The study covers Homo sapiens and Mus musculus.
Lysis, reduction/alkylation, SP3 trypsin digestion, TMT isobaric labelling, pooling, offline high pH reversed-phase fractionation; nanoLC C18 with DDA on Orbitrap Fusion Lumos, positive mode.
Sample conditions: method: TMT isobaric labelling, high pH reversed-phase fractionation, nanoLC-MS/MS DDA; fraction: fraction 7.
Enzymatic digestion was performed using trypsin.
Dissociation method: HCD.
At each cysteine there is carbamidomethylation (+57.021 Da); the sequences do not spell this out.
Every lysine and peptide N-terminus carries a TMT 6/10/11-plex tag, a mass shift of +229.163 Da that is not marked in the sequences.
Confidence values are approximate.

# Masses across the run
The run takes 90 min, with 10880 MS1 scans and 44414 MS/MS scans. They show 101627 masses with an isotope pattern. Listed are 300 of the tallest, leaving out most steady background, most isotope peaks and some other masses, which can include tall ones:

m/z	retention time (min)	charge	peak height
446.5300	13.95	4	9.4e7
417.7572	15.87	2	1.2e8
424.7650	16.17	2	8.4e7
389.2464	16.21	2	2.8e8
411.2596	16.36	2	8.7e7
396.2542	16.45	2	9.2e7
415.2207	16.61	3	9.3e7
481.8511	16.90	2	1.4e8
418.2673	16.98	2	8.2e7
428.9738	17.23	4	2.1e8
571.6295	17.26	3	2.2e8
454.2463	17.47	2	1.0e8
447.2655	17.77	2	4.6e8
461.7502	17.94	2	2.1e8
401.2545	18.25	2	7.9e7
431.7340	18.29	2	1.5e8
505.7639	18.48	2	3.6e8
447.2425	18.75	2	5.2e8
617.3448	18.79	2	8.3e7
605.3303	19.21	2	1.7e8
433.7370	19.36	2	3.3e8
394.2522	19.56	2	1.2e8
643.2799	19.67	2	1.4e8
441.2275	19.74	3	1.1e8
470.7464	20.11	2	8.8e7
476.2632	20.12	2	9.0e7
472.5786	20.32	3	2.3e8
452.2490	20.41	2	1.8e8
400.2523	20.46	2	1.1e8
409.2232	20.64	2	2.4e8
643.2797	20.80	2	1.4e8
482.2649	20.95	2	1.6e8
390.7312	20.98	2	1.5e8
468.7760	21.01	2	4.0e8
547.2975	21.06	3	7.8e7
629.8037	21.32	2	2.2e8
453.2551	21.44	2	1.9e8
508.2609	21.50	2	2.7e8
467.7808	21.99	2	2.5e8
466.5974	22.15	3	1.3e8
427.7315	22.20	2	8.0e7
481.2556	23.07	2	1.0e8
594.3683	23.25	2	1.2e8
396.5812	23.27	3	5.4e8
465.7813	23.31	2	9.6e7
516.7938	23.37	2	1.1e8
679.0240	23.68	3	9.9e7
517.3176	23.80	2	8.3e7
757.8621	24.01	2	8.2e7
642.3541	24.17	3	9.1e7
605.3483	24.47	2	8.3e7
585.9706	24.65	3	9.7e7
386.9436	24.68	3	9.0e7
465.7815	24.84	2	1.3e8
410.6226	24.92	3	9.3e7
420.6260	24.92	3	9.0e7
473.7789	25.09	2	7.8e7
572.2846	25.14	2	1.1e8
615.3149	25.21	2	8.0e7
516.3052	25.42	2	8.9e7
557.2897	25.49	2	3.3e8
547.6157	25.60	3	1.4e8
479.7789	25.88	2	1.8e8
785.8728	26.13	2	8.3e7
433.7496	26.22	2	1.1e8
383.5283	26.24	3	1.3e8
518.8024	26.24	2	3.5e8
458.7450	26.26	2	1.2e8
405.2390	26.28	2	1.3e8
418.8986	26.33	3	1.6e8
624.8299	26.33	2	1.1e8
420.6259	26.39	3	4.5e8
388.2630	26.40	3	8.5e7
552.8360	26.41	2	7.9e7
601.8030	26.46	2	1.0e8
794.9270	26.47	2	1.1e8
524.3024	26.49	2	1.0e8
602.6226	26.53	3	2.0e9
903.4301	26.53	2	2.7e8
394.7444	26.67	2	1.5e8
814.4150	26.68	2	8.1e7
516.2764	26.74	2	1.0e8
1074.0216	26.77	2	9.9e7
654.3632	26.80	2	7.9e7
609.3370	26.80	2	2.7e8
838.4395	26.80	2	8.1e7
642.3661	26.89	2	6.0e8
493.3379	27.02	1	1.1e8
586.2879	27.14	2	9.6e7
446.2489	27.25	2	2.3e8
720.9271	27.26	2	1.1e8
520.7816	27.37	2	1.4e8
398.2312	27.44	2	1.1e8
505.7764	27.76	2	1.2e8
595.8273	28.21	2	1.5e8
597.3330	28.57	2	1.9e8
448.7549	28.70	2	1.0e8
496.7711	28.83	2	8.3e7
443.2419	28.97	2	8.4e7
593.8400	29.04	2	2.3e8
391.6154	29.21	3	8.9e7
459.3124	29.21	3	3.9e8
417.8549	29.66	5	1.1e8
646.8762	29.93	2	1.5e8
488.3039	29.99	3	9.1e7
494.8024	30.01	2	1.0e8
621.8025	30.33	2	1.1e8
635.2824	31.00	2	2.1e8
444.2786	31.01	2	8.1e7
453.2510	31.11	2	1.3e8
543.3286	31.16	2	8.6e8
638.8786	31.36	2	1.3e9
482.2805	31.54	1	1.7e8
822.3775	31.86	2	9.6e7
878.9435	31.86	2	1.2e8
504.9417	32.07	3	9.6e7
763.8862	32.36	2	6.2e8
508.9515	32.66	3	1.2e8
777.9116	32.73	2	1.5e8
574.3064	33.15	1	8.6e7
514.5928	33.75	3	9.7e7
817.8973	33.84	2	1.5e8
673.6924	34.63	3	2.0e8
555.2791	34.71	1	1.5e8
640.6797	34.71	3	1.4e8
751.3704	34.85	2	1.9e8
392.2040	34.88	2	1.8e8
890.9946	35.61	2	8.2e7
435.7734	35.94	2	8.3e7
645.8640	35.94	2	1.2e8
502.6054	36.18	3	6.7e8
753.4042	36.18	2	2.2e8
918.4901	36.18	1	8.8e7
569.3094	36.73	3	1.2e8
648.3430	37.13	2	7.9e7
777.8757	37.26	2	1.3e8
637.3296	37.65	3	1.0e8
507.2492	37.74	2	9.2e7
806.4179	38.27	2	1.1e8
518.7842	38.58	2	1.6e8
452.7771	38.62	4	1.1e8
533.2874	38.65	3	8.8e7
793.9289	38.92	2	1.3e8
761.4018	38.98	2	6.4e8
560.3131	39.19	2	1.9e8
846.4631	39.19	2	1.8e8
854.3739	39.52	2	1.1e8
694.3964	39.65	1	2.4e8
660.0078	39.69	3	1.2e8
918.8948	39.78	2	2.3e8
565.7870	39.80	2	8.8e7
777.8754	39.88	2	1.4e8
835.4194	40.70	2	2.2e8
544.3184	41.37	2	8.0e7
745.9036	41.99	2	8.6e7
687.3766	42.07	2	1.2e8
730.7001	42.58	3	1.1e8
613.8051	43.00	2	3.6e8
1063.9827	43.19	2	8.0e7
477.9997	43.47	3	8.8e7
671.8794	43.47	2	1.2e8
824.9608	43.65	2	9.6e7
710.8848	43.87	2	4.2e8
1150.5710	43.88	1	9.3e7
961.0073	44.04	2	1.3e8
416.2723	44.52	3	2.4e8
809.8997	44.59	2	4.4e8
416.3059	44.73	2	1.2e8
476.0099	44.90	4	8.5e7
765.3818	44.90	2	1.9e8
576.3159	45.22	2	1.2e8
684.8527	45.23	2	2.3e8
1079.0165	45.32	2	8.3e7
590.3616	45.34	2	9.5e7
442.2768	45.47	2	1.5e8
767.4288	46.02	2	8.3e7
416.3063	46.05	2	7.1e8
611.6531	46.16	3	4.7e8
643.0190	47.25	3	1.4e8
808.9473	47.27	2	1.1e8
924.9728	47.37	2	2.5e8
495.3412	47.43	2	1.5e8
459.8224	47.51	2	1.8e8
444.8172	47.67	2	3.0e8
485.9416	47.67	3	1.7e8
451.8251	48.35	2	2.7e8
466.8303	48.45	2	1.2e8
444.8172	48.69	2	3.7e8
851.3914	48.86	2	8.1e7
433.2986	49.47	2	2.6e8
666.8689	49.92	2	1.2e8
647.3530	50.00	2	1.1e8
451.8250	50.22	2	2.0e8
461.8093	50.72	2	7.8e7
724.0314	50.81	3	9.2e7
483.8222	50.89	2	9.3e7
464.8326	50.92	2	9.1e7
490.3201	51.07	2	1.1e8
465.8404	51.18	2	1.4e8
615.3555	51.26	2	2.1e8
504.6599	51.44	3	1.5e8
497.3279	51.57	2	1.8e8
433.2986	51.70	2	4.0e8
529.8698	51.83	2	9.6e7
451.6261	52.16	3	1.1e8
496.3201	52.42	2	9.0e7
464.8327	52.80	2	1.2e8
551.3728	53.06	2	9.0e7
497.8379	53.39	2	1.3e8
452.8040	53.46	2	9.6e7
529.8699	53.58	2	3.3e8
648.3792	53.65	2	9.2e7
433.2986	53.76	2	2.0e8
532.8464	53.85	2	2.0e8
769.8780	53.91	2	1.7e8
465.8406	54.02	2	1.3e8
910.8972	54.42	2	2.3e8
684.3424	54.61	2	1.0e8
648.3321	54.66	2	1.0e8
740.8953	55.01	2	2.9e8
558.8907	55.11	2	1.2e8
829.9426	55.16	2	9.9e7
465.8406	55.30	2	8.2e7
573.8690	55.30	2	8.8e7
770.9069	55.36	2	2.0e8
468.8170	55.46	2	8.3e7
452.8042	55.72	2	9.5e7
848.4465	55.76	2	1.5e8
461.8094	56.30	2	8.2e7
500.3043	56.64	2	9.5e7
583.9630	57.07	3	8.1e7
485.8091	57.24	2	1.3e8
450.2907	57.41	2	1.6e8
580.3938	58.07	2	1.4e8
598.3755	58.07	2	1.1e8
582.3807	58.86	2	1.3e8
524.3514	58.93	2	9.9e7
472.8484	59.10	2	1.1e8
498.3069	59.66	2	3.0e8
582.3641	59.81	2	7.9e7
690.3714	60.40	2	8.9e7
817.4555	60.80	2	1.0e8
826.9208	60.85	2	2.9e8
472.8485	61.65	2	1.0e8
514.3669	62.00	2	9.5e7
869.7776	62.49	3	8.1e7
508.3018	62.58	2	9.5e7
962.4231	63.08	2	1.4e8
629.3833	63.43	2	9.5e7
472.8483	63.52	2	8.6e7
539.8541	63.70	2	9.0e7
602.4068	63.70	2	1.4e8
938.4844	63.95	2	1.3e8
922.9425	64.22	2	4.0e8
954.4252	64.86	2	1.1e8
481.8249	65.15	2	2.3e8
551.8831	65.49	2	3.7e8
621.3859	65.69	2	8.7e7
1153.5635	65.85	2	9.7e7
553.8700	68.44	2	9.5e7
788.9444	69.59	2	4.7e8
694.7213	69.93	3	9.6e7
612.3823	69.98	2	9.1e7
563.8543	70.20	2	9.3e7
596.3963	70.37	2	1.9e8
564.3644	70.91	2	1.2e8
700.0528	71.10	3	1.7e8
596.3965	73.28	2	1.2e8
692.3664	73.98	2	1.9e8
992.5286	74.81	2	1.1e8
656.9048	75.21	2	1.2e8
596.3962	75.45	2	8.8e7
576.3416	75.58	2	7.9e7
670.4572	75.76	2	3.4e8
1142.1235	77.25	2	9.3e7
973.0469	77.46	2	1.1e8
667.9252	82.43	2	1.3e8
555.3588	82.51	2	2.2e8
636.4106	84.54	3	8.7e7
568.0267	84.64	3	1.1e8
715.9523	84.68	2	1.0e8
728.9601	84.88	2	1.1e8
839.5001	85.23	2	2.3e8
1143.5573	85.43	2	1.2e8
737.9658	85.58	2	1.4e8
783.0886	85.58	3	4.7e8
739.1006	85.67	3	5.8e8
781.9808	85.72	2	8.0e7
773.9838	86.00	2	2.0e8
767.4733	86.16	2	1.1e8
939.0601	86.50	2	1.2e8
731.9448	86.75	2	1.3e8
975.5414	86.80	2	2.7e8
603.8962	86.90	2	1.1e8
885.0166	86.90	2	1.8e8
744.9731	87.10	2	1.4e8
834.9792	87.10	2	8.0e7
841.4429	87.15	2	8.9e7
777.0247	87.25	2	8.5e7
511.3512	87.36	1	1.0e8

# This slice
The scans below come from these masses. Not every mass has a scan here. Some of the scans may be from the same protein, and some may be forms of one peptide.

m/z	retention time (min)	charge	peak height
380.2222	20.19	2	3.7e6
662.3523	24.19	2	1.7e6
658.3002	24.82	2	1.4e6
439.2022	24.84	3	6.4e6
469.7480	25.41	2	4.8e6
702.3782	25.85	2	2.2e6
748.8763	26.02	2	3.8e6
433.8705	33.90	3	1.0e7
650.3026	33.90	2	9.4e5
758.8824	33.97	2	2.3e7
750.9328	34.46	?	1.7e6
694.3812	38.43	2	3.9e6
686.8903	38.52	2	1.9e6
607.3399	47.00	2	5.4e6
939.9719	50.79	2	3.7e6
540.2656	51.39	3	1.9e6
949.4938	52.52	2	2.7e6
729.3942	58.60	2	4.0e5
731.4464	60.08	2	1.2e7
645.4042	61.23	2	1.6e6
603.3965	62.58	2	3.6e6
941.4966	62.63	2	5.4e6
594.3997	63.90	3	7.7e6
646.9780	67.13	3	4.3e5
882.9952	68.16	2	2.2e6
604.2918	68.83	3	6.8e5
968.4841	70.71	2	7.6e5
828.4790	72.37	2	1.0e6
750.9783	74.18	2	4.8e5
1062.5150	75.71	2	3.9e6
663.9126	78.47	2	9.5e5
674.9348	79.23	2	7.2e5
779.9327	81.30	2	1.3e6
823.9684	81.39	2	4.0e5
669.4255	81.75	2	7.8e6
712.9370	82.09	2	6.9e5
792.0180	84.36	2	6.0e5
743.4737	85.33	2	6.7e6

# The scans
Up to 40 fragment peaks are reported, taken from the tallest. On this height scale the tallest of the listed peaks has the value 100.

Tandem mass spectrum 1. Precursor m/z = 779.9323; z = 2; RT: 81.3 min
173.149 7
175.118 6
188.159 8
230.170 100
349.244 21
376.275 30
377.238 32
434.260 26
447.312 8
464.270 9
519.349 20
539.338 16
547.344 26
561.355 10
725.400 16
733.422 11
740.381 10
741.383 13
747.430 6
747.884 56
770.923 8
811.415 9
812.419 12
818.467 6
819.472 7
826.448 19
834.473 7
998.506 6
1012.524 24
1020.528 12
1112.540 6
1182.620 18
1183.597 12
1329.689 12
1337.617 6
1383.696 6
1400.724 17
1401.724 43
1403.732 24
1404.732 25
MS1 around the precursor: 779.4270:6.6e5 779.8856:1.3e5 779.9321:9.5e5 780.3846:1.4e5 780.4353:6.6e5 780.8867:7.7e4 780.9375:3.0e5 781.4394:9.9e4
Sequence: FGIWTGEYK [fairly confident, 90%]
Source protein: Zinc finger CCHC domain-containing protein 3 (Zcchc3, Q8BPK2)
Peak annotations: 230.170 is whole tag, 349.244 is a1, 376.275 is y1, 377.238 is b1, 434.260 is b2, 519.349 is a3, 539.338 is y2, 547.344 is b3, 725.400 is y4, 733.422 is b4, 826.448 is y5, 834.473 is b5, 1012.524 is y6, 1020.528 is b7, 1183.597 is b8

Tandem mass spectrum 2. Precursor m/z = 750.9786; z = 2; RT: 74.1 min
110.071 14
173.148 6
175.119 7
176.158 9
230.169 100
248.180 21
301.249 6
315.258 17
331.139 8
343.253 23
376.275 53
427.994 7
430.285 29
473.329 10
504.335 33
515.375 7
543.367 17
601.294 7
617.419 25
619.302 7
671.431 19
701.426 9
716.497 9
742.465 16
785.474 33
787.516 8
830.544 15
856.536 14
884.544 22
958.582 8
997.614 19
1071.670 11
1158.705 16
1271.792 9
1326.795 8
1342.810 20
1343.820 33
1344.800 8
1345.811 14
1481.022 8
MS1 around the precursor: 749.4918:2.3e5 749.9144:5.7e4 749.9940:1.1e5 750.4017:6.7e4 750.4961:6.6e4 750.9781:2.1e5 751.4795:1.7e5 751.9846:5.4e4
Sequence: LSLQNVIQK [confident, 99%]
Source protein: Armadillo repeat-containing protein 1 (Armc1, Q9D7A8)
Peak annotations: 230.169 is whole tag, 315.258 is a1, 343.253 is b1, 376.275 is y1, 430.285 is b2, 504.335 is y2, 515.375 is a3, 543.367 is b3, 617.419 is y3, 671.431 is b4, 716.497 is y4, 742.465 is p-NH3^2+, 785.474 is b5, 830.544 is y5, 884.544 is b6, 958.582 is y6, 997.614 is b7, 1071.670 is y7, 1158.705 is y8

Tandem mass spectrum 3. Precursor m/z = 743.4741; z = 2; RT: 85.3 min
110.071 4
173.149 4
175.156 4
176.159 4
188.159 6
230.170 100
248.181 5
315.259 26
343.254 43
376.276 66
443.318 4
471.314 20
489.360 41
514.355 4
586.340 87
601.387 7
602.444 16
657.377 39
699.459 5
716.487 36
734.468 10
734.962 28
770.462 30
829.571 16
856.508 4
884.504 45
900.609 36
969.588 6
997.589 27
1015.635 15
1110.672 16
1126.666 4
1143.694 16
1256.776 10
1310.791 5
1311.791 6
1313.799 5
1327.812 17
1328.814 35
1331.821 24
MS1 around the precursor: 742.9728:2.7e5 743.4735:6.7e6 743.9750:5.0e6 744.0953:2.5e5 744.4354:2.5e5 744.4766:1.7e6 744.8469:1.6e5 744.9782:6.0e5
Sequence: LQDAINILK [confident, 99%]
Source protein: Leucine-rich PPR motif-containing protein, mitochondrial (Lrpprc, Q6PB66)
Peak annotations: 230.170 is whole tag, 315.259 is a1, 343.254 is b1, 376.276 is y1, 443.318 is a2, 471.314 is b2, 489.360 is y2, 586.340 is b3, 602.444 is y3, 657.377 is b4, 699.459 is y4-NH3, 716.487 is y4, 734.468 is p-H2O^2+, 734.962 is p-NH3^2+, 770.462 is b5, 829.571 is y5, 856.508 is a6, 884.504 is b6, 900.609 is y6, 969.588 is a7, 997.589 is b7, 1015.635 is y7, 1110.672 is b8, 1126.666 is y8-NH3, 1143.694 is y8

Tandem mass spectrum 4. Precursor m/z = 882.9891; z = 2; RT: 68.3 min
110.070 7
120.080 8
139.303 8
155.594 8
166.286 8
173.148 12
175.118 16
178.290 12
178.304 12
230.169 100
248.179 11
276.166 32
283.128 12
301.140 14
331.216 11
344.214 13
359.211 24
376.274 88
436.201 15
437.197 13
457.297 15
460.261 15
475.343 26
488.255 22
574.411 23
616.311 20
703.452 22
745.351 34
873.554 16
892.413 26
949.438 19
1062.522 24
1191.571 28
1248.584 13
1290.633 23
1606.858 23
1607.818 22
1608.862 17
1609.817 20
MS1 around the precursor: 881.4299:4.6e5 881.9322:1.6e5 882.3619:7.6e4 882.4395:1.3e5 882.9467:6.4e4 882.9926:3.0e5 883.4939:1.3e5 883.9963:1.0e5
Sequence: EEQEFGIEVVK [confident, 99%]
Source protein: Protein cereblon (Crbn, Q8C7D2)
Peak annotations: 120.080 is imm. F, 230.169 is whole tag, 331.216 is a1, 359.211 is b1, 376.274 is y1, 460.261 is a2, 475.343 is y2, 488.255 is b2, 574.411 is y3, 616.311 is b3, 703.452 is y4, 745.351 is b4, 873.554 is y6, 892.413 is b5, 949.438 is b6, 1062.522 is b7, 1191.571 is b8, 1290.633 is b9

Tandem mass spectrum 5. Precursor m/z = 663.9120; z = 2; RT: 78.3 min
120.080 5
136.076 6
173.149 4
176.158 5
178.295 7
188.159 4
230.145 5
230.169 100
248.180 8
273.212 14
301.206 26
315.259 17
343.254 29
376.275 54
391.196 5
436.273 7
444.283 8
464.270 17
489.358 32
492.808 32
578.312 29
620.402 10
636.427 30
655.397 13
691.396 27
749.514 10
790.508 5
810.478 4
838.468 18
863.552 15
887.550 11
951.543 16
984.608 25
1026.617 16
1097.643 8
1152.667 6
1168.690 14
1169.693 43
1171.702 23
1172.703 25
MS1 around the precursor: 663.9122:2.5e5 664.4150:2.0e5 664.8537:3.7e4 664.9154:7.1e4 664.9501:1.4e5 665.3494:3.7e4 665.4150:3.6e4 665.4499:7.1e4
Sequence: AYNIFLK [confident, 99%]
Source protein: Leucine-rich PPR motif-containing protein, mitochondrial (Lrpprc, Q6PB66)
Peak annotations: 120.080 is imm. F, 136.076 is imm. Y, 230.169 is whole tag, 273.212 is a1, 301.206 is b1, 376.275 is y1, 391.196 is YNI internal, 436.273 is a2, 464.270 is b2, 489.358 is y2, 578.312 is b3, 636.427 is y3, 655.397 is p-NH3^2+, 691.396 is b4, 749.514 is y4, 838.468 is b5, 863.552 is y5, 951.543 is b6, 1026.617 is y6

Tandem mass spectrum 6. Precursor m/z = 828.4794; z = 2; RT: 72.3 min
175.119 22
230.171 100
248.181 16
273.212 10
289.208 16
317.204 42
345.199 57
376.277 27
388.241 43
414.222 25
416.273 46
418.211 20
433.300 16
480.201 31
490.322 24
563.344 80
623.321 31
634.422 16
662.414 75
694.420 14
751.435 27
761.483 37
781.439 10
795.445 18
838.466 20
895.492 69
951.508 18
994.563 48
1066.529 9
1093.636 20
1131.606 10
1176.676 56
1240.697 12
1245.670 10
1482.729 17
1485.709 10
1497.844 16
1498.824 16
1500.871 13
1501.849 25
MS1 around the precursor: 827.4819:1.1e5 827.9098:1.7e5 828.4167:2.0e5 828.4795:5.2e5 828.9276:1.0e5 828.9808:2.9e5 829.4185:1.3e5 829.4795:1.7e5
Sequence: SVFVVGSGGFGGK [confident, 99%]
Source protein: Peroxisomal multifunctional enzyme type 2 (Hsd17b4, P51660)
Peak annotations: 230.171 is whole tag, 289.208 is a1, 317.204 is b1, 376.277 is y1, 416.273 is b2, 433.300 is y2, 490.322 is y3, 563.344 is b3, 634.422 is a4, 662.414 is b4, 694.420 is y5, 751.435 is y6, 761.483 is b5, 838.466 is y7, 895.492 is y8, 994.563 is y9, 1093.636 is y10, 1240.697 is y11

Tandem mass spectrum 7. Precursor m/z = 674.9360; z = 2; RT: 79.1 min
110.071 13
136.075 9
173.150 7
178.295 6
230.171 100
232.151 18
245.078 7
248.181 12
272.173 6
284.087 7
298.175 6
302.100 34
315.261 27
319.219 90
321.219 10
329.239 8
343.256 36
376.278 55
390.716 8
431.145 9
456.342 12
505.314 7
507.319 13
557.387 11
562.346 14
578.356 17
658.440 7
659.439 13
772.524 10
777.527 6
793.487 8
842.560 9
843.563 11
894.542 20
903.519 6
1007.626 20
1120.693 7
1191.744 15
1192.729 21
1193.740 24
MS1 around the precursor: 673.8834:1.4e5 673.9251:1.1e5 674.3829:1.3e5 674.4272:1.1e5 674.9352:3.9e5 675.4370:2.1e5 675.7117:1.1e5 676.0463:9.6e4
Sequence: IITTLAMK [confident, 99%]
Source protein: Fibronectin type III and SPRY domain-containing protein 1 (Fsd1, Q7TPM6)
Peak annotations: 230.171 is whole tag, 315.261 is a1, 343.256 is b1, 376.278 is y1, 456.342 is b2, 507.319 is y2, 557.387 is b3, 578.356 is y3, 658.440 is b4, 842.560 is b6

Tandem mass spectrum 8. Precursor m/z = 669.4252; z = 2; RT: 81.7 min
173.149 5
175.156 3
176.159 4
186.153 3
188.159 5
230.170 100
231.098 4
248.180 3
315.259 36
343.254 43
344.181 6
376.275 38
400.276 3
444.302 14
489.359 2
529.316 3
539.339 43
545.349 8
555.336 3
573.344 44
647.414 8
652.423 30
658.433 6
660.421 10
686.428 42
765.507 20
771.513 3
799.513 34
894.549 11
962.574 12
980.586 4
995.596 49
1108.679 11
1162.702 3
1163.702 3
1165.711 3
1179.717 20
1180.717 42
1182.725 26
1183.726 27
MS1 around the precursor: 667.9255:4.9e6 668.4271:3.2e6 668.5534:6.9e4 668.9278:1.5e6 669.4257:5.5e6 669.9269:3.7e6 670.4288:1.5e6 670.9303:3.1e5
Sequence: ITELLYK [confident, 99%]
Source protein: Leucine-rich PPR motif-containing protein, mitochondrial (Lrpprc, Q6PB66) (or a close relative)
Peak annotations: 230.170 is whole tag, 231.098 is TE internal, 315.259 is a1, 343.254 is b1, 344.181 is TEL internal, 376.275 is y1, 444.302 is b2, 539.339 is y2, 545.349 is a3, 555.336 is b3-H2O, 573.344 is b3, 652.423 is y3, 658.433 is a4, 660.421 is p-H2O^2+, 686.428 is b4, 765.507 is y4, 771.513 is a5, 799.513 is b5, 894.549 is y5, 962.574 is b6, 995.596 is y6

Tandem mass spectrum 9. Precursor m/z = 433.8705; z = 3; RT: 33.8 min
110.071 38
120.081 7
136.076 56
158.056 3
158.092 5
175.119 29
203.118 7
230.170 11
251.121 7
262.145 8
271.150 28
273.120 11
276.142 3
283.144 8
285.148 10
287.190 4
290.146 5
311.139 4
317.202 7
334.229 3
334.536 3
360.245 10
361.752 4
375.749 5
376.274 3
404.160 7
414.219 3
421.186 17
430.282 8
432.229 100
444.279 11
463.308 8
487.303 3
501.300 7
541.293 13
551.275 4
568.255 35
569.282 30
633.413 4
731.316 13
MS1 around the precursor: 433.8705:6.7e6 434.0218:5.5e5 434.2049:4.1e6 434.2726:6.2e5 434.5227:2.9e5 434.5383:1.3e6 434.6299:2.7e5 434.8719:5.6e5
Sequence: SDHYFMDR [confident, 99%]
Source protein: Leucine-rich PPR motif-containing protein, mitochondrial (Lrpprc, Q6PB66)
Peak annotations: 110.071 is imm. H, 120.081 is imm. F, 136.076 is imm. Y, 158.092 is y1-NH3, 175.119 is y1, 230.170 is whole tag, 273.120 is y2-NH3, 276.142 is b3-H2O^2+, 283.144 is YF-CO internal, 285.148 is b3^2+, 290.146 is y2, 311.139 is YF internal, 317.202 is b1, 404.160 is y3-NH3, 414.219 is b2-H2O, 421.186 is y3, 432.229 is b2, 541.293 is a3, 551.275 is b3-H2O, 568.255 is y4, 569.282 is b3, 731.316 is y5

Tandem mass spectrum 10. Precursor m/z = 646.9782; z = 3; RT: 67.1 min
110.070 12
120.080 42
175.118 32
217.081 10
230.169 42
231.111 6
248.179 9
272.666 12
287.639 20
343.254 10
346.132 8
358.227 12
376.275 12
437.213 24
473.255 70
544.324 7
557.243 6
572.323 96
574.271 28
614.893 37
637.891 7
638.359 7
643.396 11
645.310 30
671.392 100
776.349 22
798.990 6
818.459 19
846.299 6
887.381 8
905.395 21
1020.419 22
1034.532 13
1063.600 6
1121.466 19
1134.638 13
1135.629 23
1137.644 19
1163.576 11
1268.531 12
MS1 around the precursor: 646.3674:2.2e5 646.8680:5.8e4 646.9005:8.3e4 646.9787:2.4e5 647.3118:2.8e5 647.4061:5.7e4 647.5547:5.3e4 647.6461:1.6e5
Sequence: QDVVFTDEMAHFDR [confident, 99%]
Source protein: Catalase (Cat, P24270)
Peak annotations: 110.070 is imm. H, 120.080 is imm. F, 175.118 is y1, 217.081 is TD internal, 230.169 is whole tag, 287.639 is y4^2+, 358.227 is b1, 437.213 is y3, 473.255 is b2, 544.324 is a3, 557.243 is y4-NH3, 572.323 is b3, 574.271 is y4, 643.396 is a4, 645.310 is y5, 671.392 is b4, 776.349 is y6, 818.459 is b5, 887.381 is y7-H2O, 905.395 is y7, 1020.419 is y8, 1034.532 is b7, 1121.466 is y9, 1163.576 is b8, 1268.531 is y10

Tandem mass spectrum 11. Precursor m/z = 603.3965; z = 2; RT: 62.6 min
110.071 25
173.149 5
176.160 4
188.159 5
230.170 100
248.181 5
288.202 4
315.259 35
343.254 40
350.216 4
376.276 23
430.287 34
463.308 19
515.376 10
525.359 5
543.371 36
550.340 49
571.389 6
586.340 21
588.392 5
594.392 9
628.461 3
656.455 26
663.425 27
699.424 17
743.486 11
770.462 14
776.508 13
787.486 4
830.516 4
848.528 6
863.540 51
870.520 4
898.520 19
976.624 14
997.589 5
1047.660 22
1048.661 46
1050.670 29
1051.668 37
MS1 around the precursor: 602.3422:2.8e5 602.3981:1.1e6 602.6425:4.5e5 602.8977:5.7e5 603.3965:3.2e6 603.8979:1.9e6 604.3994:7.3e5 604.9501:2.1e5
Sequence: ISLISSK [leaning, 80%]; ISILSSK [doubtful, 15%]
Leucine and isoleucine cannot be told apart here.
Source protein: Inhibitor of nuclear factor kappa-B kinase-interacting protein (Ikbip, Q9DBZ1) (or a close relative)
Peak annotations, taking the likeliest candidate: 230.170 is whole tag, 315.259 is a1, 343.254 is b1, 376.276 is y1, 430.287 is b2, 463.308 is y2, 515.376 is a3, 525.359 is b3-H2O, 543.371 is b3, 550.340 is y3, 594.392 is p-H2O^2+, 628.461 is a4, 656.455 is b4, 663.425 is y4, 743.486 is b5, 776.508 is y5, 830.516 is b6, 863.540 is y6

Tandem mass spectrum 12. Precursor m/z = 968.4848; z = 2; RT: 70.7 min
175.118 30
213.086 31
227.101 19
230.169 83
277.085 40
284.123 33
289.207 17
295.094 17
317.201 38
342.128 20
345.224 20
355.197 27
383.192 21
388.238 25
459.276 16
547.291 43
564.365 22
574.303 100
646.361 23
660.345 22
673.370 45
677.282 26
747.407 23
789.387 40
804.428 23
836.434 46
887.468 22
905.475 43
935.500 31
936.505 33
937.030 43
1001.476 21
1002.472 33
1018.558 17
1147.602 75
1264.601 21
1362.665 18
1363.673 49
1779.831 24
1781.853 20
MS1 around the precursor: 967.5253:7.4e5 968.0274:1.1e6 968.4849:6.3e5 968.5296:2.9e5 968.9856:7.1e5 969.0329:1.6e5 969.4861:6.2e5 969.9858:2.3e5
Sequence: SAADVYVPDEWEVAR [confident, 99%]
Source protein: Insulin-like growth factor 1 receptor (Igf1r, Q60751)
Peak annotations: 175.118 is y1, 213.086 is PD internal, 230.169 is whole tag, 289.207 is a1, 317.201 is b1, 342.128 is PDE internal, 345.224 is y3, 388.238 is b2, 459.276 is b3, 574.303 is b4, 660.345 is y5, 673.370 is b5, 789.387 is y6, 836.434 is b6, 935.500 is b7, 936.505 is b7 iso1, 1362.665 is y11

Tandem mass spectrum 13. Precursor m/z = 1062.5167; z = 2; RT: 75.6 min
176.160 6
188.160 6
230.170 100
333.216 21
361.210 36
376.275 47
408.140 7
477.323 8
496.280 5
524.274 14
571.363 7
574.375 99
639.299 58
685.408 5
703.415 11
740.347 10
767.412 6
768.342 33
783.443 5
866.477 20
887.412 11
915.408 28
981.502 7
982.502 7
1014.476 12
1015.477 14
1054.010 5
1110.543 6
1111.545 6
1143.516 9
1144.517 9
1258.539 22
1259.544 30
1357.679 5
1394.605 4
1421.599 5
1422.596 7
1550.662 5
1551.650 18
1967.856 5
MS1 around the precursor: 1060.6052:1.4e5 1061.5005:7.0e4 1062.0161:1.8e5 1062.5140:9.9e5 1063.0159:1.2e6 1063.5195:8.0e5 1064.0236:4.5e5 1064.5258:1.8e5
Sequence: MYDEFVEDYEPTK [confident, 99%]
Source protein: Ras-related protein Ral-A (Rala, P63321) (or a close relative)
Peak annotations: 230.170 is whole tag, 333.216 is a1, 361.210 is b1, 376.275 is y1, 408.140 is YDE internal, 477.323 is y2, 496.280 is a2, 524.274 is b2, 574.375 is y3, 639.299 is b3, 685.408 is y4-H2O, 703.415 is y4, 740.347 is a4, 768.342 is b4, 866.477 is y5, 887.412 is a5, 915.408 is b5, 981.502 is y6, 982.502 is y6 iso1, 1014.476 is b6, 1015.477 is b6 iso1, 1054.010 is p-NH3^2+, 1110.543 is y7, 1111.545 is y7 iso1, 1143.516 is b7, 1144.517 is b7 iso1, 1258.539 is b8, 1259.544 is b8 iso1, 1421.599 is b9, 1422.596 is b9 iso1, 1550.662 is b10

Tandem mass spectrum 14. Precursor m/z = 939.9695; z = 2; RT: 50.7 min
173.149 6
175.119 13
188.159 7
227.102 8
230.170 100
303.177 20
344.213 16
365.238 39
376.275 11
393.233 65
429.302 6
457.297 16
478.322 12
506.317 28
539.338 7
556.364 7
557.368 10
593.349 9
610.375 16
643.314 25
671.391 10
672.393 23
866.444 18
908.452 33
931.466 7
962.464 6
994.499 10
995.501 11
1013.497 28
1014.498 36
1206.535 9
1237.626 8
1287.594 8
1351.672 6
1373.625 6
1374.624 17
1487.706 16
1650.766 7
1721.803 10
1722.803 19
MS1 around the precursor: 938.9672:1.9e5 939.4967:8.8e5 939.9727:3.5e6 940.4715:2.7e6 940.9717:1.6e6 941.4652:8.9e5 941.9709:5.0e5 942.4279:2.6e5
Sequence: YLSGTDAGLEGGPEAGR [confident, 99%]
Source protein: BUD13 homolog (Bud13, Q8R149)
Peak annotations: 175.119 is y1, 227.102 is PE internal, 230.170 is whole tag, 303.177 is y3, 365.238 is a1, 393.233 is b1, 478.322 is a2, 506.317 is b2, 593.349 is b3, 643.314 is y7, 866.444 is b6, 931.466 is p-NH3^2+, 994.499 is b8, 995.501 is b8 iso1, 1013.497 is y11, 1014.498 is y11 iso1, 1373.625 is y15

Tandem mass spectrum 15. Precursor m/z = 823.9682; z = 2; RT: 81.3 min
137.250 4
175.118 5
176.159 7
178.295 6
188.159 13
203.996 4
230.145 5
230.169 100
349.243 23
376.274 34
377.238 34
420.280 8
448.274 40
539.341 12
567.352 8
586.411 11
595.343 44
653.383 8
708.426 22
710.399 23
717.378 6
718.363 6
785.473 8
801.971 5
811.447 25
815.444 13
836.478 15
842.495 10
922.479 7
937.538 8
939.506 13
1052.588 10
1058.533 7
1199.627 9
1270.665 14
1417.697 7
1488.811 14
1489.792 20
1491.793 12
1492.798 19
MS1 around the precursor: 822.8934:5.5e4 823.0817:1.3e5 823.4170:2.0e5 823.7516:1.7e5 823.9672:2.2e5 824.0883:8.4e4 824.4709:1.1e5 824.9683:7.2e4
Sequence: FAFLQTGNYK [confident, 99%]
Source protein: Leucine-rich PPR motif-containing protein, mitochondrial (Lrpprc, Q6PB66)
Peak annotations: 230.169 is whole tag, 349.243 is a1, 376.274 is y1, 377.238 is b1, 420.280 is a2, 448.274 is b2, 539.341 is y2, 567.352 is a3, 595.343 is b3, 653.383 is y3, 708.426 is b4, 710.399 is y4, 811.447 is y5, 836.478 is b5, 922.479 is y6-NH3, 937.538 is b6, 939.506 is y6, 1052.588 is y7

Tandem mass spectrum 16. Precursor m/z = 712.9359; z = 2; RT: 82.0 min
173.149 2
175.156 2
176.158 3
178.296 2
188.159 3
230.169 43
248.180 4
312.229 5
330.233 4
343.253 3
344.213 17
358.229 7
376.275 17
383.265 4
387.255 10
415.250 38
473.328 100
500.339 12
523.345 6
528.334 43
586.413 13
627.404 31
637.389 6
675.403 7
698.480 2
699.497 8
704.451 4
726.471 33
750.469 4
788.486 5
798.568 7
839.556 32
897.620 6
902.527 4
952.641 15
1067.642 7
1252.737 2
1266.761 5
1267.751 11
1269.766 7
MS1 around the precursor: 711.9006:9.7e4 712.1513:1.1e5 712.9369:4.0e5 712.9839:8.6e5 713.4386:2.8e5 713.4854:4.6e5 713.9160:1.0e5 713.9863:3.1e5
Sequence: QGIFLNFK [confident, 99%]
Source protein: Glycine--tRNA ligase (Gars1, Q9CZD3)
Peak annotations: 230.169 is whole tag, 330.233 is a1, 358.229 is b1, 376.275 is y1, 387.255 is a2, 415.250 is b2, 500.339 is a3, 523.345 is y2, 528.334 is b3, 637.389 is y3, 675.403 is b4, 750.469 is y4, 788.486 is b5, 902.527 is b6, 1067.642 is y7

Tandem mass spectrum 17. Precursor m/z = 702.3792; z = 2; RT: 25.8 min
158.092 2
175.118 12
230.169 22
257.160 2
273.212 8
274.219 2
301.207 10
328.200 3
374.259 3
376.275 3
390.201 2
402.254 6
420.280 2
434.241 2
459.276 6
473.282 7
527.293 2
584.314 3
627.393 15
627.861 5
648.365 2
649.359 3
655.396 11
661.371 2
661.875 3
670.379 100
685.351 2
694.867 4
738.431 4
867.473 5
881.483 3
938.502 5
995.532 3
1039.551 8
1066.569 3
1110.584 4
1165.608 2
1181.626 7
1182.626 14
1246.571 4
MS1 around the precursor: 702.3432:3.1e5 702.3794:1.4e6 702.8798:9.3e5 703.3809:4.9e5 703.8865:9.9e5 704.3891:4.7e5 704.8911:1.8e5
Sequence: ATGPVM(+15.99)EQAVR [confident, 99%]
Source protein: Probable ATP-dependent RNA helicase DDX56 (Ddx56, Q9D0R4)
Peak annotations: 158.092 is y1-NH3, 175.118 is y1, 230.169 is whole tag, 257.160 is y2-NH3, 273.212 is a1, 301.207 is b1, 328.200 is y3-NH3, 374.259 is a2, 402.254 is b2, 459.276 is b3, 473.282 is y4, 584.314 is y5-H2O, 655.396 is b5, 670.379 is p-CH4SO^2+, 738.431 is b6-CH4SO, 867.473 is b7-CH4SO, 881.483 is y8-CH4SO, 938.502 is y9-CH4SO, 995.532 is b8-CH4SO, 1039.551 is y10-CH4SO, 1066.569 is b9-CH4SO

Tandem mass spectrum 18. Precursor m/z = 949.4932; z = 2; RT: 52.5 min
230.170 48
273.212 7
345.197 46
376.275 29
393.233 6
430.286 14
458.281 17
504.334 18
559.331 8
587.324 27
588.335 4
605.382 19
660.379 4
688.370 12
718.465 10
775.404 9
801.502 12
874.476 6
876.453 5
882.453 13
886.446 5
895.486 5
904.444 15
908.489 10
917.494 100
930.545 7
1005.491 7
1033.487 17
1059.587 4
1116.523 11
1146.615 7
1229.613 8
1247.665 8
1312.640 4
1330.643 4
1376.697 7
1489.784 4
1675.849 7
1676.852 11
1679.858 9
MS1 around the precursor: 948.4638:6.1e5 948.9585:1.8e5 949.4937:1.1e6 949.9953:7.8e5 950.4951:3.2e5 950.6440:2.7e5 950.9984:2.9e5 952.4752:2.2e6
Sequence: DIETSEEM(+15.99)LTQK [confident, 99%]
Source protein: Inhibitor of nuclear factor kappa-B kinase-interacting protein (Ikbip, Q9DBZ1)
Peak annotations: 230.170 is whole tag, 345.197 is b1, 376.275 is y1, 430.286 is a2, 458.281 is b2, 504.334 is y2, 559.331 is a3, 587.324 is b3, 605.382 is y3, 660.379 is a4, 688.370 is b4, 718.465 is y4, 775.404 is b5, 801.502 is y5-CH4SO, 876.453 is a6, 904.444 is b6, 917.494 is p-CH4SO^2+, 930.545 is y6-CH4SO, 1005.491 is a7, 1033.487 is b7, 1059.587 is y7-CH4SO, 1116.523 is b8-CH4SO, 1146.615 is y8-CH4SO, 1229.613 is b9-CH4SO, 1247.665 is y9-CH4SO, 1489.784 is y11-CH4SO

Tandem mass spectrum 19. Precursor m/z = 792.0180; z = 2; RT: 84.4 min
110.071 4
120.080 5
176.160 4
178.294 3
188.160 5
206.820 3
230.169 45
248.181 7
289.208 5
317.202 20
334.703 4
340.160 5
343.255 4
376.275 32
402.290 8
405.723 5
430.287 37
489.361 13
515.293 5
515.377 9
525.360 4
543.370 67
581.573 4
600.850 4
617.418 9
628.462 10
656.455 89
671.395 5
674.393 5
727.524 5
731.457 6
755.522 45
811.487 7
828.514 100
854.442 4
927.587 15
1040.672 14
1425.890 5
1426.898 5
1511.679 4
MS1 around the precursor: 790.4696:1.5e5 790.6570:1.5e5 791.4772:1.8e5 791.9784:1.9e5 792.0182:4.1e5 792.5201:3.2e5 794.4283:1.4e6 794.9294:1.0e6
Sequence: SLLLVPNGALK [confident, 99%]
Source protein: COMM domain-containing protein 7 (Commd7, Q8BG94)
Peak annotations: 230.169 is whole tag, 289.208 is a1, 317.202 is b1, 340.160 is PNGA internal, 376.275 is y1, 402.290 is a2, 430.287 is b2, 489.361 is y2, 515.377 is a3, 525.360 is b3-H2O, 543.370 is b3, 617.418 is y4, 628.462 is a4, 656.455 is b4, 727.524 is a5, 731.457 is y5, 755.522 is b5, 811.487 is y6-NH3, 828.514 is y6, 927.587 is y7, 1040.672 is y8

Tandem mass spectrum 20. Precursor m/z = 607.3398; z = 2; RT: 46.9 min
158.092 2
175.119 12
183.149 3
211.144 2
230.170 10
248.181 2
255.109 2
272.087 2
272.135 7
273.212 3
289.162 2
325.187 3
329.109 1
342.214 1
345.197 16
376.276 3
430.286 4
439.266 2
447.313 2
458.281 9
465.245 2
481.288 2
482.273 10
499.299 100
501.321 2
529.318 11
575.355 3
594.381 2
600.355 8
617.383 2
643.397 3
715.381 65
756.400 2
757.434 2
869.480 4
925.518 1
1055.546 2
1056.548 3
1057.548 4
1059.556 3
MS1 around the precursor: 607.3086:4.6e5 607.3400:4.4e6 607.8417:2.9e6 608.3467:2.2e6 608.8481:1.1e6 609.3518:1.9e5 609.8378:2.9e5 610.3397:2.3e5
Sequence: DLAADPLNR [confident, 99%]
Source protein: Armadillo repeat-containing protein 1 (Armc1, Q9D7A8)
Peak annotations: 158.092 is y1-NH3, 175.119 is y1, 183.149 is PL-CO internal, 211.144 is PL internal, 230.170 is whole tag, 272.135 is y2-NH3, 289.162 is y2, 325.187 is PLN internal, 345.197 is b1, 430.286 is a2, 458.281 is b2, 481.288 is y4-H2O, 482.273 is y4-NH3, 499.299 is y4, 501.321 is a3, 529.318 is b3, 600.355 is b4, 715.381 is b5, 756.400 is y7, 869.480 is y8, 925.518 is b7

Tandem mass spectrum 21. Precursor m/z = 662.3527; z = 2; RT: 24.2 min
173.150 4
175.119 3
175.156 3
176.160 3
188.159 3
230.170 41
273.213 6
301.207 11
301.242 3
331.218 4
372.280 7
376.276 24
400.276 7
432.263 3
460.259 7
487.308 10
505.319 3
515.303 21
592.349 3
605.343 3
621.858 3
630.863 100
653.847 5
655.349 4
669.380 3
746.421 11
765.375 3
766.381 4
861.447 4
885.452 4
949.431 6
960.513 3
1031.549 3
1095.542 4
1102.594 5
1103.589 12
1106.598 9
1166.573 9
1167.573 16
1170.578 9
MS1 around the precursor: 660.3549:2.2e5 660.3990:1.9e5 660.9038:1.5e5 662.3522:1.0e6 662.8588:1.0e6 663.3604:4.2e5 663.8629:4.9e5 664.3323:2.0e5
Sequence: TEVCGGDK [fairly confident, 90%]
Source protein: Insulin-like growth factor 1 receptor (Igf1r, Q60751)
Peak annotations: 230.170 is whole tag, 331.218 is b1, 376.276 is y1, 432.263 is a2, 460.259 is b2, 605.343 is y4, 765.375 is y5

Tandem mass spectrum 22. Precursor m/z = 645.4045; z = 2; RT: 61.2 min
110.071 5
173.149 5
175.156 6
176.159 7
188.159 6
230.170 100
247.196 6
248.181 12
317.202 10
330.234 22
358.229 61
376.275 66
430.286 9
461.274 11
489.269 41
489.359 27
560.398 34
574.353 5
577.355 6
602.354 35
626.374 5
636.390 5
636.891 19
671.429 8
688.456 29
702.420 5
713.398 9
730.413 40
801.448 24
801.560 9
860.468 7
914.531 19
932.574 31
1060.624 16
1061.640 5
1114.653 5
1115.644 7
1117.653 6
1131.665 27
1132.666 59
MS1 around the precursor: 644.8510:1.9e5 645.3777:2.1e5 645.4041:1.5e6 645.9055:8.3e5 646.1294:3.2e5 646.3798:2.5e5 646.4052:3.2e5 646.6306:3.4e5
Sequence: QMLQALK [confident, 99%]
Source protein: Fibronectin type III and SPRY domain-containing protein 1 (Fsd1, Q7TPM6)
Peak annotations: 230.170 is whole tag, 330.234 is a1, 358.229 is b1, 376.275 is y1, 461.274 is a2, 489.269 is b2, 489.359 is y2, 560.398 is y3, 574.353 is a3, 602.354 is b3, 636.891 is p-NH3^2+, 671.429 is y4-NH3, 688.456 is y4, 702.420 is a4, 730.413 is b4, 801.448 is b5, 914.531 is b6, 932.574 is y6

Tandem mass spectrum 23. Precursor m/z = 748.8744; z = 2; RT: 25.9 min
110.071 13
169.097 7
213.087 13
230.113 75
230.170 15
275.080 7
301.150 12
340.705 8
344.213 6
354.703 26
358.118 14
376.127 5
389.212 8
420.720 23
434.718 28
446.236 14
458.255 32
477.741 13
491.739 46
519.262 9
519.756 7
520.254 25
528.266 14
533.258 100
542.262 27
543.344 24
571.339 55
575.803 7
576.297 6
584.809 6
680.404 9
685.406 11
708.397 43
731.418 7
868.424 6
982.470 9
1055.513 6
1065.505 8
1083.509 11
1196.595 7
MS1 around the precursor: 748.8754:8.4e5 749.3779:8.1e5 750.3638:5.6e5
Sequence: NNIHCNTIAPN [confident, 99%]
Source protein: Peroxisomal multifunctional enzyme type 2 (Hsd17b4, P51660)
Peak annotations: 110.071 is imm. H, 169.097 is AP internal, 213.087 is y2-NH3, 230.113 is y2, 230.170 is whole tag, 275.080 is CN internal, 301.150 is y3, 344.213 is b1, 358.118 is CNT-H2O internal, 376.127 is CNT internal, 434.718 is b5^2+, 458.255 is b2, 491.739 is b6^2+, 520.254 is y9^2+, 533.258 is b7-H2O^2+, 542.262 is b7^2+, 543.344 is a3, 571.339 is b3, 680.404 is a4, 708.397 is b4, 868.424 is b5, 982.470 is b6, 1065.505 is b7-H2O, 1083.509 is b7, 1196.595 is b8

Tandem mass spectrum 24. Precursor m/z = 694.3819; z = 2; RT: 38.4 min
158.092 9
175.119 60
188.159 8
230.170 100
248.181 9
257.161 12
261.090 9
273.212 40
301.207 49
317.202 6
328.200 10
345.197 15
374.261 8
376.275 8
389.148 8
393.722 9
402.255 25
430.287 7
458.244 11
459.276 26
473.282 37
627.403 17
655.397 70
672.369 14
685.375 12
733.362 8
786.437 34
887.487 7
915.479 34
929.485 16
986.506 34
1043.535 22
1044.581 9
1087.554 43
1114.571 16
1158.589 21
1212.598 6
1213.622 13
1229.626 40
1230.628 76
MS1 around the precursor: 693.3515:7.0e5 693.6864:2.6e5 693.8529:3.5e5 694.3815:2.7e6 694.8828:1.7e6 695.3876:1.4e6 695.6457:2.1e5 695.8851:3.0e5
Relative to scan 17, the neutral mass is about 15.99 Da lighter. Recurring here: scan 17's b1, b2, b3, b5, y1 and y4.
Sequence: ATGPVMEQAVR [confident, 99%]
Source protein: Probable ATP-dependent RNA helicase DDX56 (Ddx56, Q9D0R4)
Peak annotations: 158.092 is y1-NH3, 175.119 is y1, 230.170 is whole tag, 257.161 is y2-NH3, 261.090 is ME internal, 273.212 is a1, 301.207 is b1, 328.200 is y3-NH3, 374.261 is a2, 389.148 is MEQ internal, 402.255 is b2, 459.276 is b3, 473.282 is y4, 627.403 is a5, 655.397 is b5, 685.375 is p-H2O^2+, 733.362 is y6, 786.437 is b6, 887.487 is a7, 915.479 is b7, 929.485 is y8, 986.506 is y9, 1043.535 is b8, 1087.554 is y10, 1114.571 is b9

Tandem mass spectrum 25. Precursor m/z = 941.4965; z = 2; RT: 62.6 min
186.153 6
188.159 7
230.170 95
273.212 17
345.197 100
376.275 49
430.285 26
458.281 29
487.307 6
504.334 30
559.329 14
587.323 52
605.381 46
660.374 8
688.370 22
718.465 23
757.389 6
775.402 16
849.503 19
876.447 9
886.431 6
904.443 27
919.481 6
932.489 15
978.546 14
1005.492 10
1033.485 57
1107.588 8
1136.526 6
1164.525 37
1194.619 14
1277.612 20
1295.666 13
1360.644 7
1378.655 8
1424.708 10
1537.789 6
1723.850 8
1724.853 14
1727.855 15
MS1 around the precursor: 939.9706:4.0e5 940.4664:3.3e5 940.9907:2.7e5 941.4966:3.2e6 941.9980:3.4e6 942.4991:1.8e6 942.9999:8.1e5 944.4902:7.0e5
Relative to scan 18, this peptide measures about 15.99 Da lighter. Shared peaks include that scan's b4, b5, b6, b7, y1, y2, y3 and y4.
Sequence: DIETSEEMLTQK [confident, 99%]
Source protein: Inhibitor of nuclear factor kappa-B kinase-interacting protein (Ikbip, Q9DBZ1)
Peak annotations: 230.170 is whole tag, 345.197 is b1, 376.275 is y1, 430.285 is a2, 458.281 is b2, 487.307 is y2-NH3, 504.334 is y2, 559.329 is a3, 587.323 is b3, 605.381 is y3, 660.374 is a4, 688.370 is b4, 718.465 is y4, 757.389 is b5-H2O, 775.402 is b5, 849.503 is y5, 876.447 is a6, 886.431 is b6-H2O, 904.443 is b6, 932.489 is p-H2O^2+, 978.546 is y6, 1005.492 is a7, 1033.485 is b7, 1107.588 is y7, 1136.526 is a8, 1164.525 is b8, 1194.619 is y8, 1277.612 is b9, 1295.666 is y9, 1360.644 is b10-H2O, 1378.655 is b10, 1424.708 is y10, 1537.789 is y11

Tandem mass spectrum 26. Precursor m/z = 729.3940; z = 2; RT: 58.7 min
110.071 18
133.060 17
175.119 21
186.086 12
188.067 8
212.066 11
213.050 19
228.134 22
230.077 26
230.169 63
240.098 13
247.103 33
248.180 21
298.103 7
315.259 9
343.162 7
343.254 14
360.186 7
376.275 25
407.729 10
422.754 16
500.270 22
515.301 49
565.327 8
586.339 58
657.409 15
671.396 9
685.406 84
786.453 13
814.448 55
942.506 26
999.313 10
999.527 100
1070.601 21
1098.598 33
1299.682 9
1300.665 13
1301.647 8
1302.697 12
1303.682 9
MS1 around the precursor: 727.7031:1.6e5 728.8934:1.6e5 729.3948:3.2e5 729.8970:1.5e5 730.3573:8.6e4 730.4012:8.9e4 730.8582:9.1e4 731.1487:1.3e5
Sequence: LGDAVEQGVINN [confident, 99%]
Source protein: Glycine--tRNA ligase (Gars1, Q9CZD3)
Peak annotations: 133.060 is y1, 186.086 is QG internal, 228.134 is IN internal, 230.077 is y2-NH3, 230.169 is whole tag, 247.103 is y2, 315.259 is a1, 343.162 is y3-NH3, 343.254 is b1, 360.186 is y3, 515.301 is b3, 586.339 is b4, 657.409 is a5, 685.406 is b5, 786.453 is a6, 814.448 is b6, 942.506 is b7, 999.527 is b8, 1070.601 is a9, 1098.598 is b9

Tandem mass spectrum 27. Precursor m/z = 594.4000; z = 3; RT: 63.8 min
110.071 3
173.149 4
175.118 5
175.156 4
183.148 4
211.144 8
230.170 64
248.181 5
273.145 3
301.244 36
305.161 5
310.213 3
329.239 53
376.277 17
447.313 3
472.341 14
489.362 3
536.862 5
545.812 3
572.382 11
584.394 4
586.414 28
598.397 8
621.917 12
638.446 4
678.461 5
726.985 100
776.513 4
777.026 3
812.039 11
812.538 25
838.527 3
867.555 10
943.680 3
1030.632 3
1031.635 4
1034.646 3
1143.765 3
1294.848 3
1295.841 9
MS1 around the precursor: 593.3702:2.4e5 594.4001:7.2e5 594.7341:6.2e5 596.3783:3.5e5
Sequence: VPLVAEKPLK [confident, 99%]
Source protein: Glycine--tRNA ligase (Gars1, Q9CZD3)
Peak annotations: 183.148 is PL-CO internal, 211.144 is PL internal, 230.170 is whole tag, 301.244 is a1, 310.213 is PLV internal, 329.239 is b1, 376.277 is y1, 472.341 is y4^2+, 489.362 is y2, 536.862 is y5^2+, 572.382 is y6^2+, 586.414 is y3, 598.397 is b7^2+, 621.917 is y7^2+, 638.446 is b4, 678.461 is y8^2+, 726.985 is y9^2+, 838.527 is b6, 867.555 is PLVAEK internal, 943.680 is y4, 1143.765 is y6

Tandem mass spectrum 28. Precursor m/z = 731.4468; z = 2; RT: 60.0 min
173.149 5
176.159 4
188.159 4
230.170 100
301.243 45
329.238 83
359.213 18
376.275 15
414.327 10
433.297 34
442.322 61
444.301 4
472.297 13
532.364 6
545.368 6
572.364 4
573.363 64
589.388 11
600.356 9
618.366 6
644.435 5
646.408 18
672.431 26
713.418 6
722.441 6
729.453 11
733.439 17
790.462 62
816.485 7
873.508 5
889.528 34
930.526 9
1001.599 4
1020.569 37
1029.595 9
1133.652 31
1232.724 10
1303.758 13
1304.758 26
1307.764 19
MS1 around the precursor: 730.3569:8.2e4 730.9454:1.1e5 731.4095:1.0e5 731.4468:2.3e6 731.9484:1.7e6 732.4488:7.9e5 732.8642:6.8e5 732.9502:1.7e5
Sequence: VIMVGSGGVGK [confident, 99%]
Source protein: Ras-related protein Ral-A (Rala, P63321) (or a close relative)
Peak annotations: 230.170 is whole tag, 301.243 is a1, 329.238 is b1, 376.275 is y1, 414.327 is a2, 433.297 is y2, 442.322 is b2, 532.364 is y3, 545.368 is a3, 572.364 is y4-NH3, 573.363 is b3, 589.388 is y4, 644.435 is a4, 646.408 is y5, 672.431 is b4, 722.441 is p-H2O^2+, 729.453 is b5, 733.439 is y6, 790.462 is y7, 816.485 is b6, 873.508 is b7, 889.528 is y8, 930.526 is b8, 1001.599 is a9, 1020.569 is y9, 1029.595 is b9, 1133.652 is y10

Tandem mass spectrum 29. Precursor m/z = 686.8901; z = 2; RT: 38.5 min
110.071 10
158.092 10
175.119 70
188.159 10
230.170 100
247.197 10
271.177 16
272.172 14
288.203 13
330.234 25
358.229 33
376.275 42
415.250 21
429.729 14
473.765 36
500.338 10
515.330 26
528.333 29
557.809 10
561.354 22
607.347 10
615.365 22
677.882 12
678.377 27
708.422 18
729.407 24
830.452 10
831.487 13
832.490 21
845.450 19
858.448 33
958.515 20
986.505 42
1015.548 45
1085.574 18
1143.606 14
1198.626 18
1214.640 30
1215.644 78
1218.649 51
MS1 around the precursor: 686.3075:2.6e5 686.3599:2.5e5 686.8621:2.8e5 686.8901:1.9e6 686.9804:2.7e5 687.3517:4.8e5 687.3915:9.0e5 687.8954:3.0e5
Sequence: QGLSNEQVLR [confident, 99%]
Source protein: Insulin-like growth factor 1 receptor (Igf1r, Q60751)
Peak annotations: 158.092 is y1-NH3, 175.119 is y1, 230.170 is whole tag, 271.177 is y2-NH3, 288.203 is y2, 330.234 is a1, 358.229 is b1, 415.250 is b2, 500.338 is a3, 515.330 is y4, 528.333 is b3, 615.365 is b4, 677.882 is p-H2O^2+, 678.377 is p-NH3^2+, 729.407 is b5, 830.452 is a6, 845.450 is y7, 858.448 is b6, 958.515 is y8, 986.505 is b7, 1015.548 is y9, 1085.574 is b8

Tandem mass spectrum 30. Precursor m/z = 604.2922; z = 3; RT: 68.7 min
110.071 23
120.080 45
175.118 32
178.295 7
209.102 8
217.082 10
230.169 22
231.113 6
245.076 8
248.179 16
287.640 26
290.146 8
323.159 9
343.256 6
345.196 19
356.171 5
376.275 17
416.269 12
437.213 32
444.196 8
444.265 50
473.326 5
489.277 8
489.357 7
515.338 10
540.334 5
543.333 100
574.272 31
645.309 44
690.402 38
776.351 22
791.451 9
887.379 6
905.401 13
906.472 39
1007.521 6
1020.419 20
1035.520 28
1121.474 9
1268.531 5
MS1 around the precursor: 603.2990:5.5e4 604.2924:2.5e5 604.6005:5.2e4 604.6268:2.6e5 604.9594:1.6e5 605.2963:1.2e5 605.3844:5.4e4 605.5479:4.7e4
Against scan 10, this peptide measures about 128.06 Da lighter. The peaks in common include scan 10's y4, y4^2+, y5, y6, y7, y8, y9 and y10. Shifted by that mass: that scan's b2 to 345.196 (b1 here), b3 to 444.265 (b2 here), b4 to 543.333 (b3 here), b5 to 690.402 (b4 here), b7 to 906.472 (b6 here).
Sequence: DVVFTDEMAHFDR [confident, 99%]
Source protein: Catalase (Cat, P24270)
Peak annotations: 110.071 is imm. H, 120.080 is imm. F, 175.118 is y1, 209.102 is AH internal, 217.082 is TD internal, 230.169 is whole tag, 245.076 is DE internal, 287.640 is y4^2+, 290.146 is y2, 323.159 is y5^2+, 345.196 is b1, 356.171 is AHF internal, 416.269 is a2, 437.213 is y3, 444.196 is y7-H2O^2+, 444.265 is b2, 515.338 is a3, 543.333 is b3, 574.272 is y4, 645.309 is y5, 690.402 is b4, 776.351 is y6, 791.451 is b5, 887.379 is y7-H2O, 905.401 is y7, 906.472 is b6, 1007.521 is a7, 1020.419 is y8, 1035.520 is b7, 1121.474 is y9, 1268.531 is y10

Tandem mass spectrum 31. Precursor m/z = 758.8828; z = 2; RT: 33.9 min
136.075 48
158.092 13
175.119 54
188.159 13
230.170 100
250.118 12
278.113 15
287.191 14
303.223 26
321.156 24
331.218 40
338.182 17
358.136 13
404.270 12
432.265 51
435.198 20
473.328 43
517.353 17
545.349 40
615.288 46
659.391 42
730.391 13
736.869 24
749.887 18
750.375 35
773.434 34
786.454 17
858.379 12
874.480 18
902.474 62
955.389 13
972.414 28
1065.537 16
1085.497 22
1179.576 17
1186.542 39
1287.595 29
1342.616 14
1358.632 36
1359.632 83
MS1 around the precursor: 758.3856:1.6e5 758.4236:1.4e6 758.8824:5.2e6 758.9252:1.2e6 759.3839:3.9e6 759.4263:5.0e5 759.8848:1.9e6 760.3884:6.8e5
Sequence: TTINNEYNYR [confident, 99%]
Source protein: Insulin-like growth factor 1 receptor (Igf1r, Q60751)
Peak annotations: 136.075 is imm. Y, 158.092 is y1-NH3, 175.119 is y1, 230.170 is whole tag, 250.118 is YN-CO internal, 278.113 is YN internal, 303.223 is a1, 321.156 is y2-NH3, 331.218 is b1, 338.182 is y2, 358.136 is NNE internal, 404.270 is a2, 432.265 is b2, 435.198 is y3-NH3, 517.353 is a3, 545.349 is b3, 615.288 is y4, 659.391 is b4, 750.375 is p-NH3^2+, 773.434 is b5, 858.379 is y6, 874.480 is a6, 902.474 is b6, 955.389 is y7-NH3, 972.414 is y7, 1065.537 is b7, 1085.497 is y8, 1179.576 is b8, 1186.542 is y9

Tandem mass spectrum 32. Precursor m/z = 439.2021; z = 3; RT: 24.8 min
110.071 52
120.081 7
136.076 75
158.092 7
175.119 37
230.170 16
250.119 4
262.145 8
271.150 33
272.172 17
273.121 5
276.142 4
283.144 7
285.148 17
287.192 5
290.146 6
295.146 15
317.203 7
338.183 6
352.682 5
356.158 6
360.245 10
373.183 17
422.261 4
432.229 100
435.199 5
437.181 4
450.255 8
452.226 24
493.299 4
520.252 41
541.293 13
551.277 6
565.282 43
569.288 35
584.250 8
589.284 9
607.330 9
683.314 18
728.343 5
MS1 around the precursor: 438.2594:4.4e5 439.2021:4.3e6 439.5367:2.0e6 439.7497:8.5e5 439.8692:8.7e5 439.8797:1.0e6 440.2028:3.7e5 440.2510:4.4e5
Relative to scan 9, this peptide measures about 15.99 Da heavier. Shared peaks include scan 9's b1, b2, b3, b3^2+, y1 and y2. Shifted by that mass: scan 9's y3 to 437.181, y4 to 584.250.
Sequence: SDHYFM(+15.99)DR [confident, 99%]
Source protein: Leucine-rich PPR motif-containing protein, mitochondrial (Lrpprc, Q6PB66)
Peak annotations: 110.071 is imm. H, 120.081 is imm. F, 136.076 is imm. Y, 158.092 is y1-NH3, 175.119 is y1, 230.170 is whole tag, 273.121 is y2-NH3, 276.142 is b3-H2O^2+, 285.148 is b3^2+, 290.146 is y2, 317.203 is b1, 373.183 is y3-CH4SO, 432.229 is b2, 437.181 is y3, 520.252 is y4-CH4SO, 541.293 is a3, 551.277 is b3-H2O, 569.288 is b3, 584.250 is y4, 683.314 is y5-CH4SO

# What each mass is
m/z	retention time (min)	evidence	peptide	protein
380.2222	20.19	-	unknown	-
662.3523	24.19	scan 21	TEVCGGDK	Igf1r
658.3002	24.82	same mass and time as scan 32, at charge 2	SDHYFM(+15.99)DR	Lrpprc
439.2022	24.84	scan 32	SDHYFM(+15.99)DR	Lrpprc
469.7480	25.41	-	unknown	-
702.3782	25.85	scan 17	ATGPVM(+15.99)EQAVR	Ddx56
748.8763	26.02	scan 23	NNIHCNTIAPN	Hsd17b4
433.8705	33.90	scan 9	SDHYFMDR	Lrpprc
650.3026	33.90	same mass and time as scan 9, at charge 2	SDHYFMDR	Lrpprc
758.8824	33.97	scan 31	TTINNEYNYR	Igf1r
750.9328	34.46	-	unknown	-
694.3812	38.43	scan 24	ATGPVMEQAVR	Ddx56
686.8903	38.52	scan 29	QGLSNEQVLR	Igf1r
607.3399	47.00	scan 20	DLAADPLNR	Armc1
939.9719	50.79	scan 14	YLSGTDAGLEGGPEAGR	Bud13
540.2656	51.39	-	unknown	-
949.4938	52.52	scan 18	DIETSEEM(+15.99)LTQK	Ikbip
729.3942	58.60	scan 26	LGDAVEQGVINN	Gars1
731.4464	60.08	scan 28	VIMVGSGGVGK	Rala (or a close relative)
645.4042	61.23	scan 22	QMLQALK	Fsd1
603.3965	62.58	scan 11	ISLISSK (I or L uncertain)	Ikbip (or a close relative)
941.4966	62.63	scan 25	DIETSEEMLTQK	Ikbip
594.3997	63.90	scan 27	VPLVAEKPLK	Gars1
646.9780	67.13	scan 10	QDVVFTDEMAHFDR	Cat
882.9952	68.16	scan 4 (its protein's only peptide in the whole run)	EEQEFGIEVVK	Crbn (rests on one peptide)
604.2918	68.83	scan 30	DVVFTDEMAHFDR	Cat
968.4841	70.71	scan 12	SAADVYVPDEWEVAR	Igf1r
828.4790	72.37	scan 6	SVFVVGSGGFGGK	Hsd17b4
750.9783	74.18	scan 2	LSLQNVIQK	Armc1
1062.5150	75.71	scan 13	MYDEFVEDYEPTK	Rala (or a close relative)
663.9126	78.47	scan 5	AYNIFLK	Lrpprc
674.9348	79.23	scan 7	IITTLAMK	Fsd1
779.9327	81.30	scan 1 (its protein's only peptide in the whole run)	FGIWTGEYK	Zcchc3 (rests on one peptide)
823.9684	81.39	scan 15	FAFLQTGNYK	Lrpprc
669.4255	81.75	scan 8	ITELLYK	Lrpprc (or a close relative)
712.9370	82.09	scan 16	QGIFLNFK	Gars1
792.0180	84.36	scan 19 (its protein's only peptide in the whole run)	SLLLVPNGALK	Commd7 (rests on one peptide)
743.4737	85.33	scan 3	LQDAINILK	Lrpprc

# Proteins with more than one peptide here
- Scans 2 and 20: 2 peptides of Armadillo repeat-containing protein 1 (Armc1, Q9D7A8). These scans cover residues 23-31 and 84-92 of its 282 residues.
- Scans 3, 5, 8, 9, 15 and 32: 5 peptides of Leucine-rich PPR motif-containing protein, mitochondrial (Lrpprc, Q6PB66). These scans cover residues 295-302, 559-565, 763-771, 895-904 and 1050-1056 of its 1392 residues. 1 of the peptides could also come from a close relative.
- Scans 6 and 23: 2 peptides of Peroxisomal multifunctional enzyme type 2 (Hsd17b4, P51660). These scans cover residues 185-195 and 459-471 of its 735 residues.
- Scans 7 and 22: 2 peptides of Fibronectin type III and SPRY domain-containing protein 1 (Fsd1, Q7TPM6). These scans cover residues 11-18 and 154-160 of its 496 residues.
- Scans 10 and 30: 2 peptides of Catalase (Cat, P24270). These scans cover residues 53-66 of its 527 residues.
- Scans 11, 18 and 25: 2 peptides of Inhibitor of nuclear factor kappa-B kinase-interacting protein (Ikbip, Q9DBZ1). These scans cover residues 90-96 and 130-141 of its 373 residues. 1 of the peptides could also come from a close relative.
- Scans 12, 21, 29 and 31: 4 peptides of Insulin-like growth factor 1 receptor (Igf1r, Q60751). These scans cover residues 195-204, 690-697, 983-997 and 1216-1225 of its 1373 residues.
- Scans 13 and 28: 2 peptides of Ras-related protein Ral-A (Rala, P63321). These scans cover residues 17-27 and 35-47 of its 206 residues. Each could also come from a close relative.
- Scans 16, 26 and 27: 3 peptides of Glycine--tRNA ligase (Gars1, Q9CZD3). These scans cover residues 292-299, 382-393 and 468-477 of its 729 residues.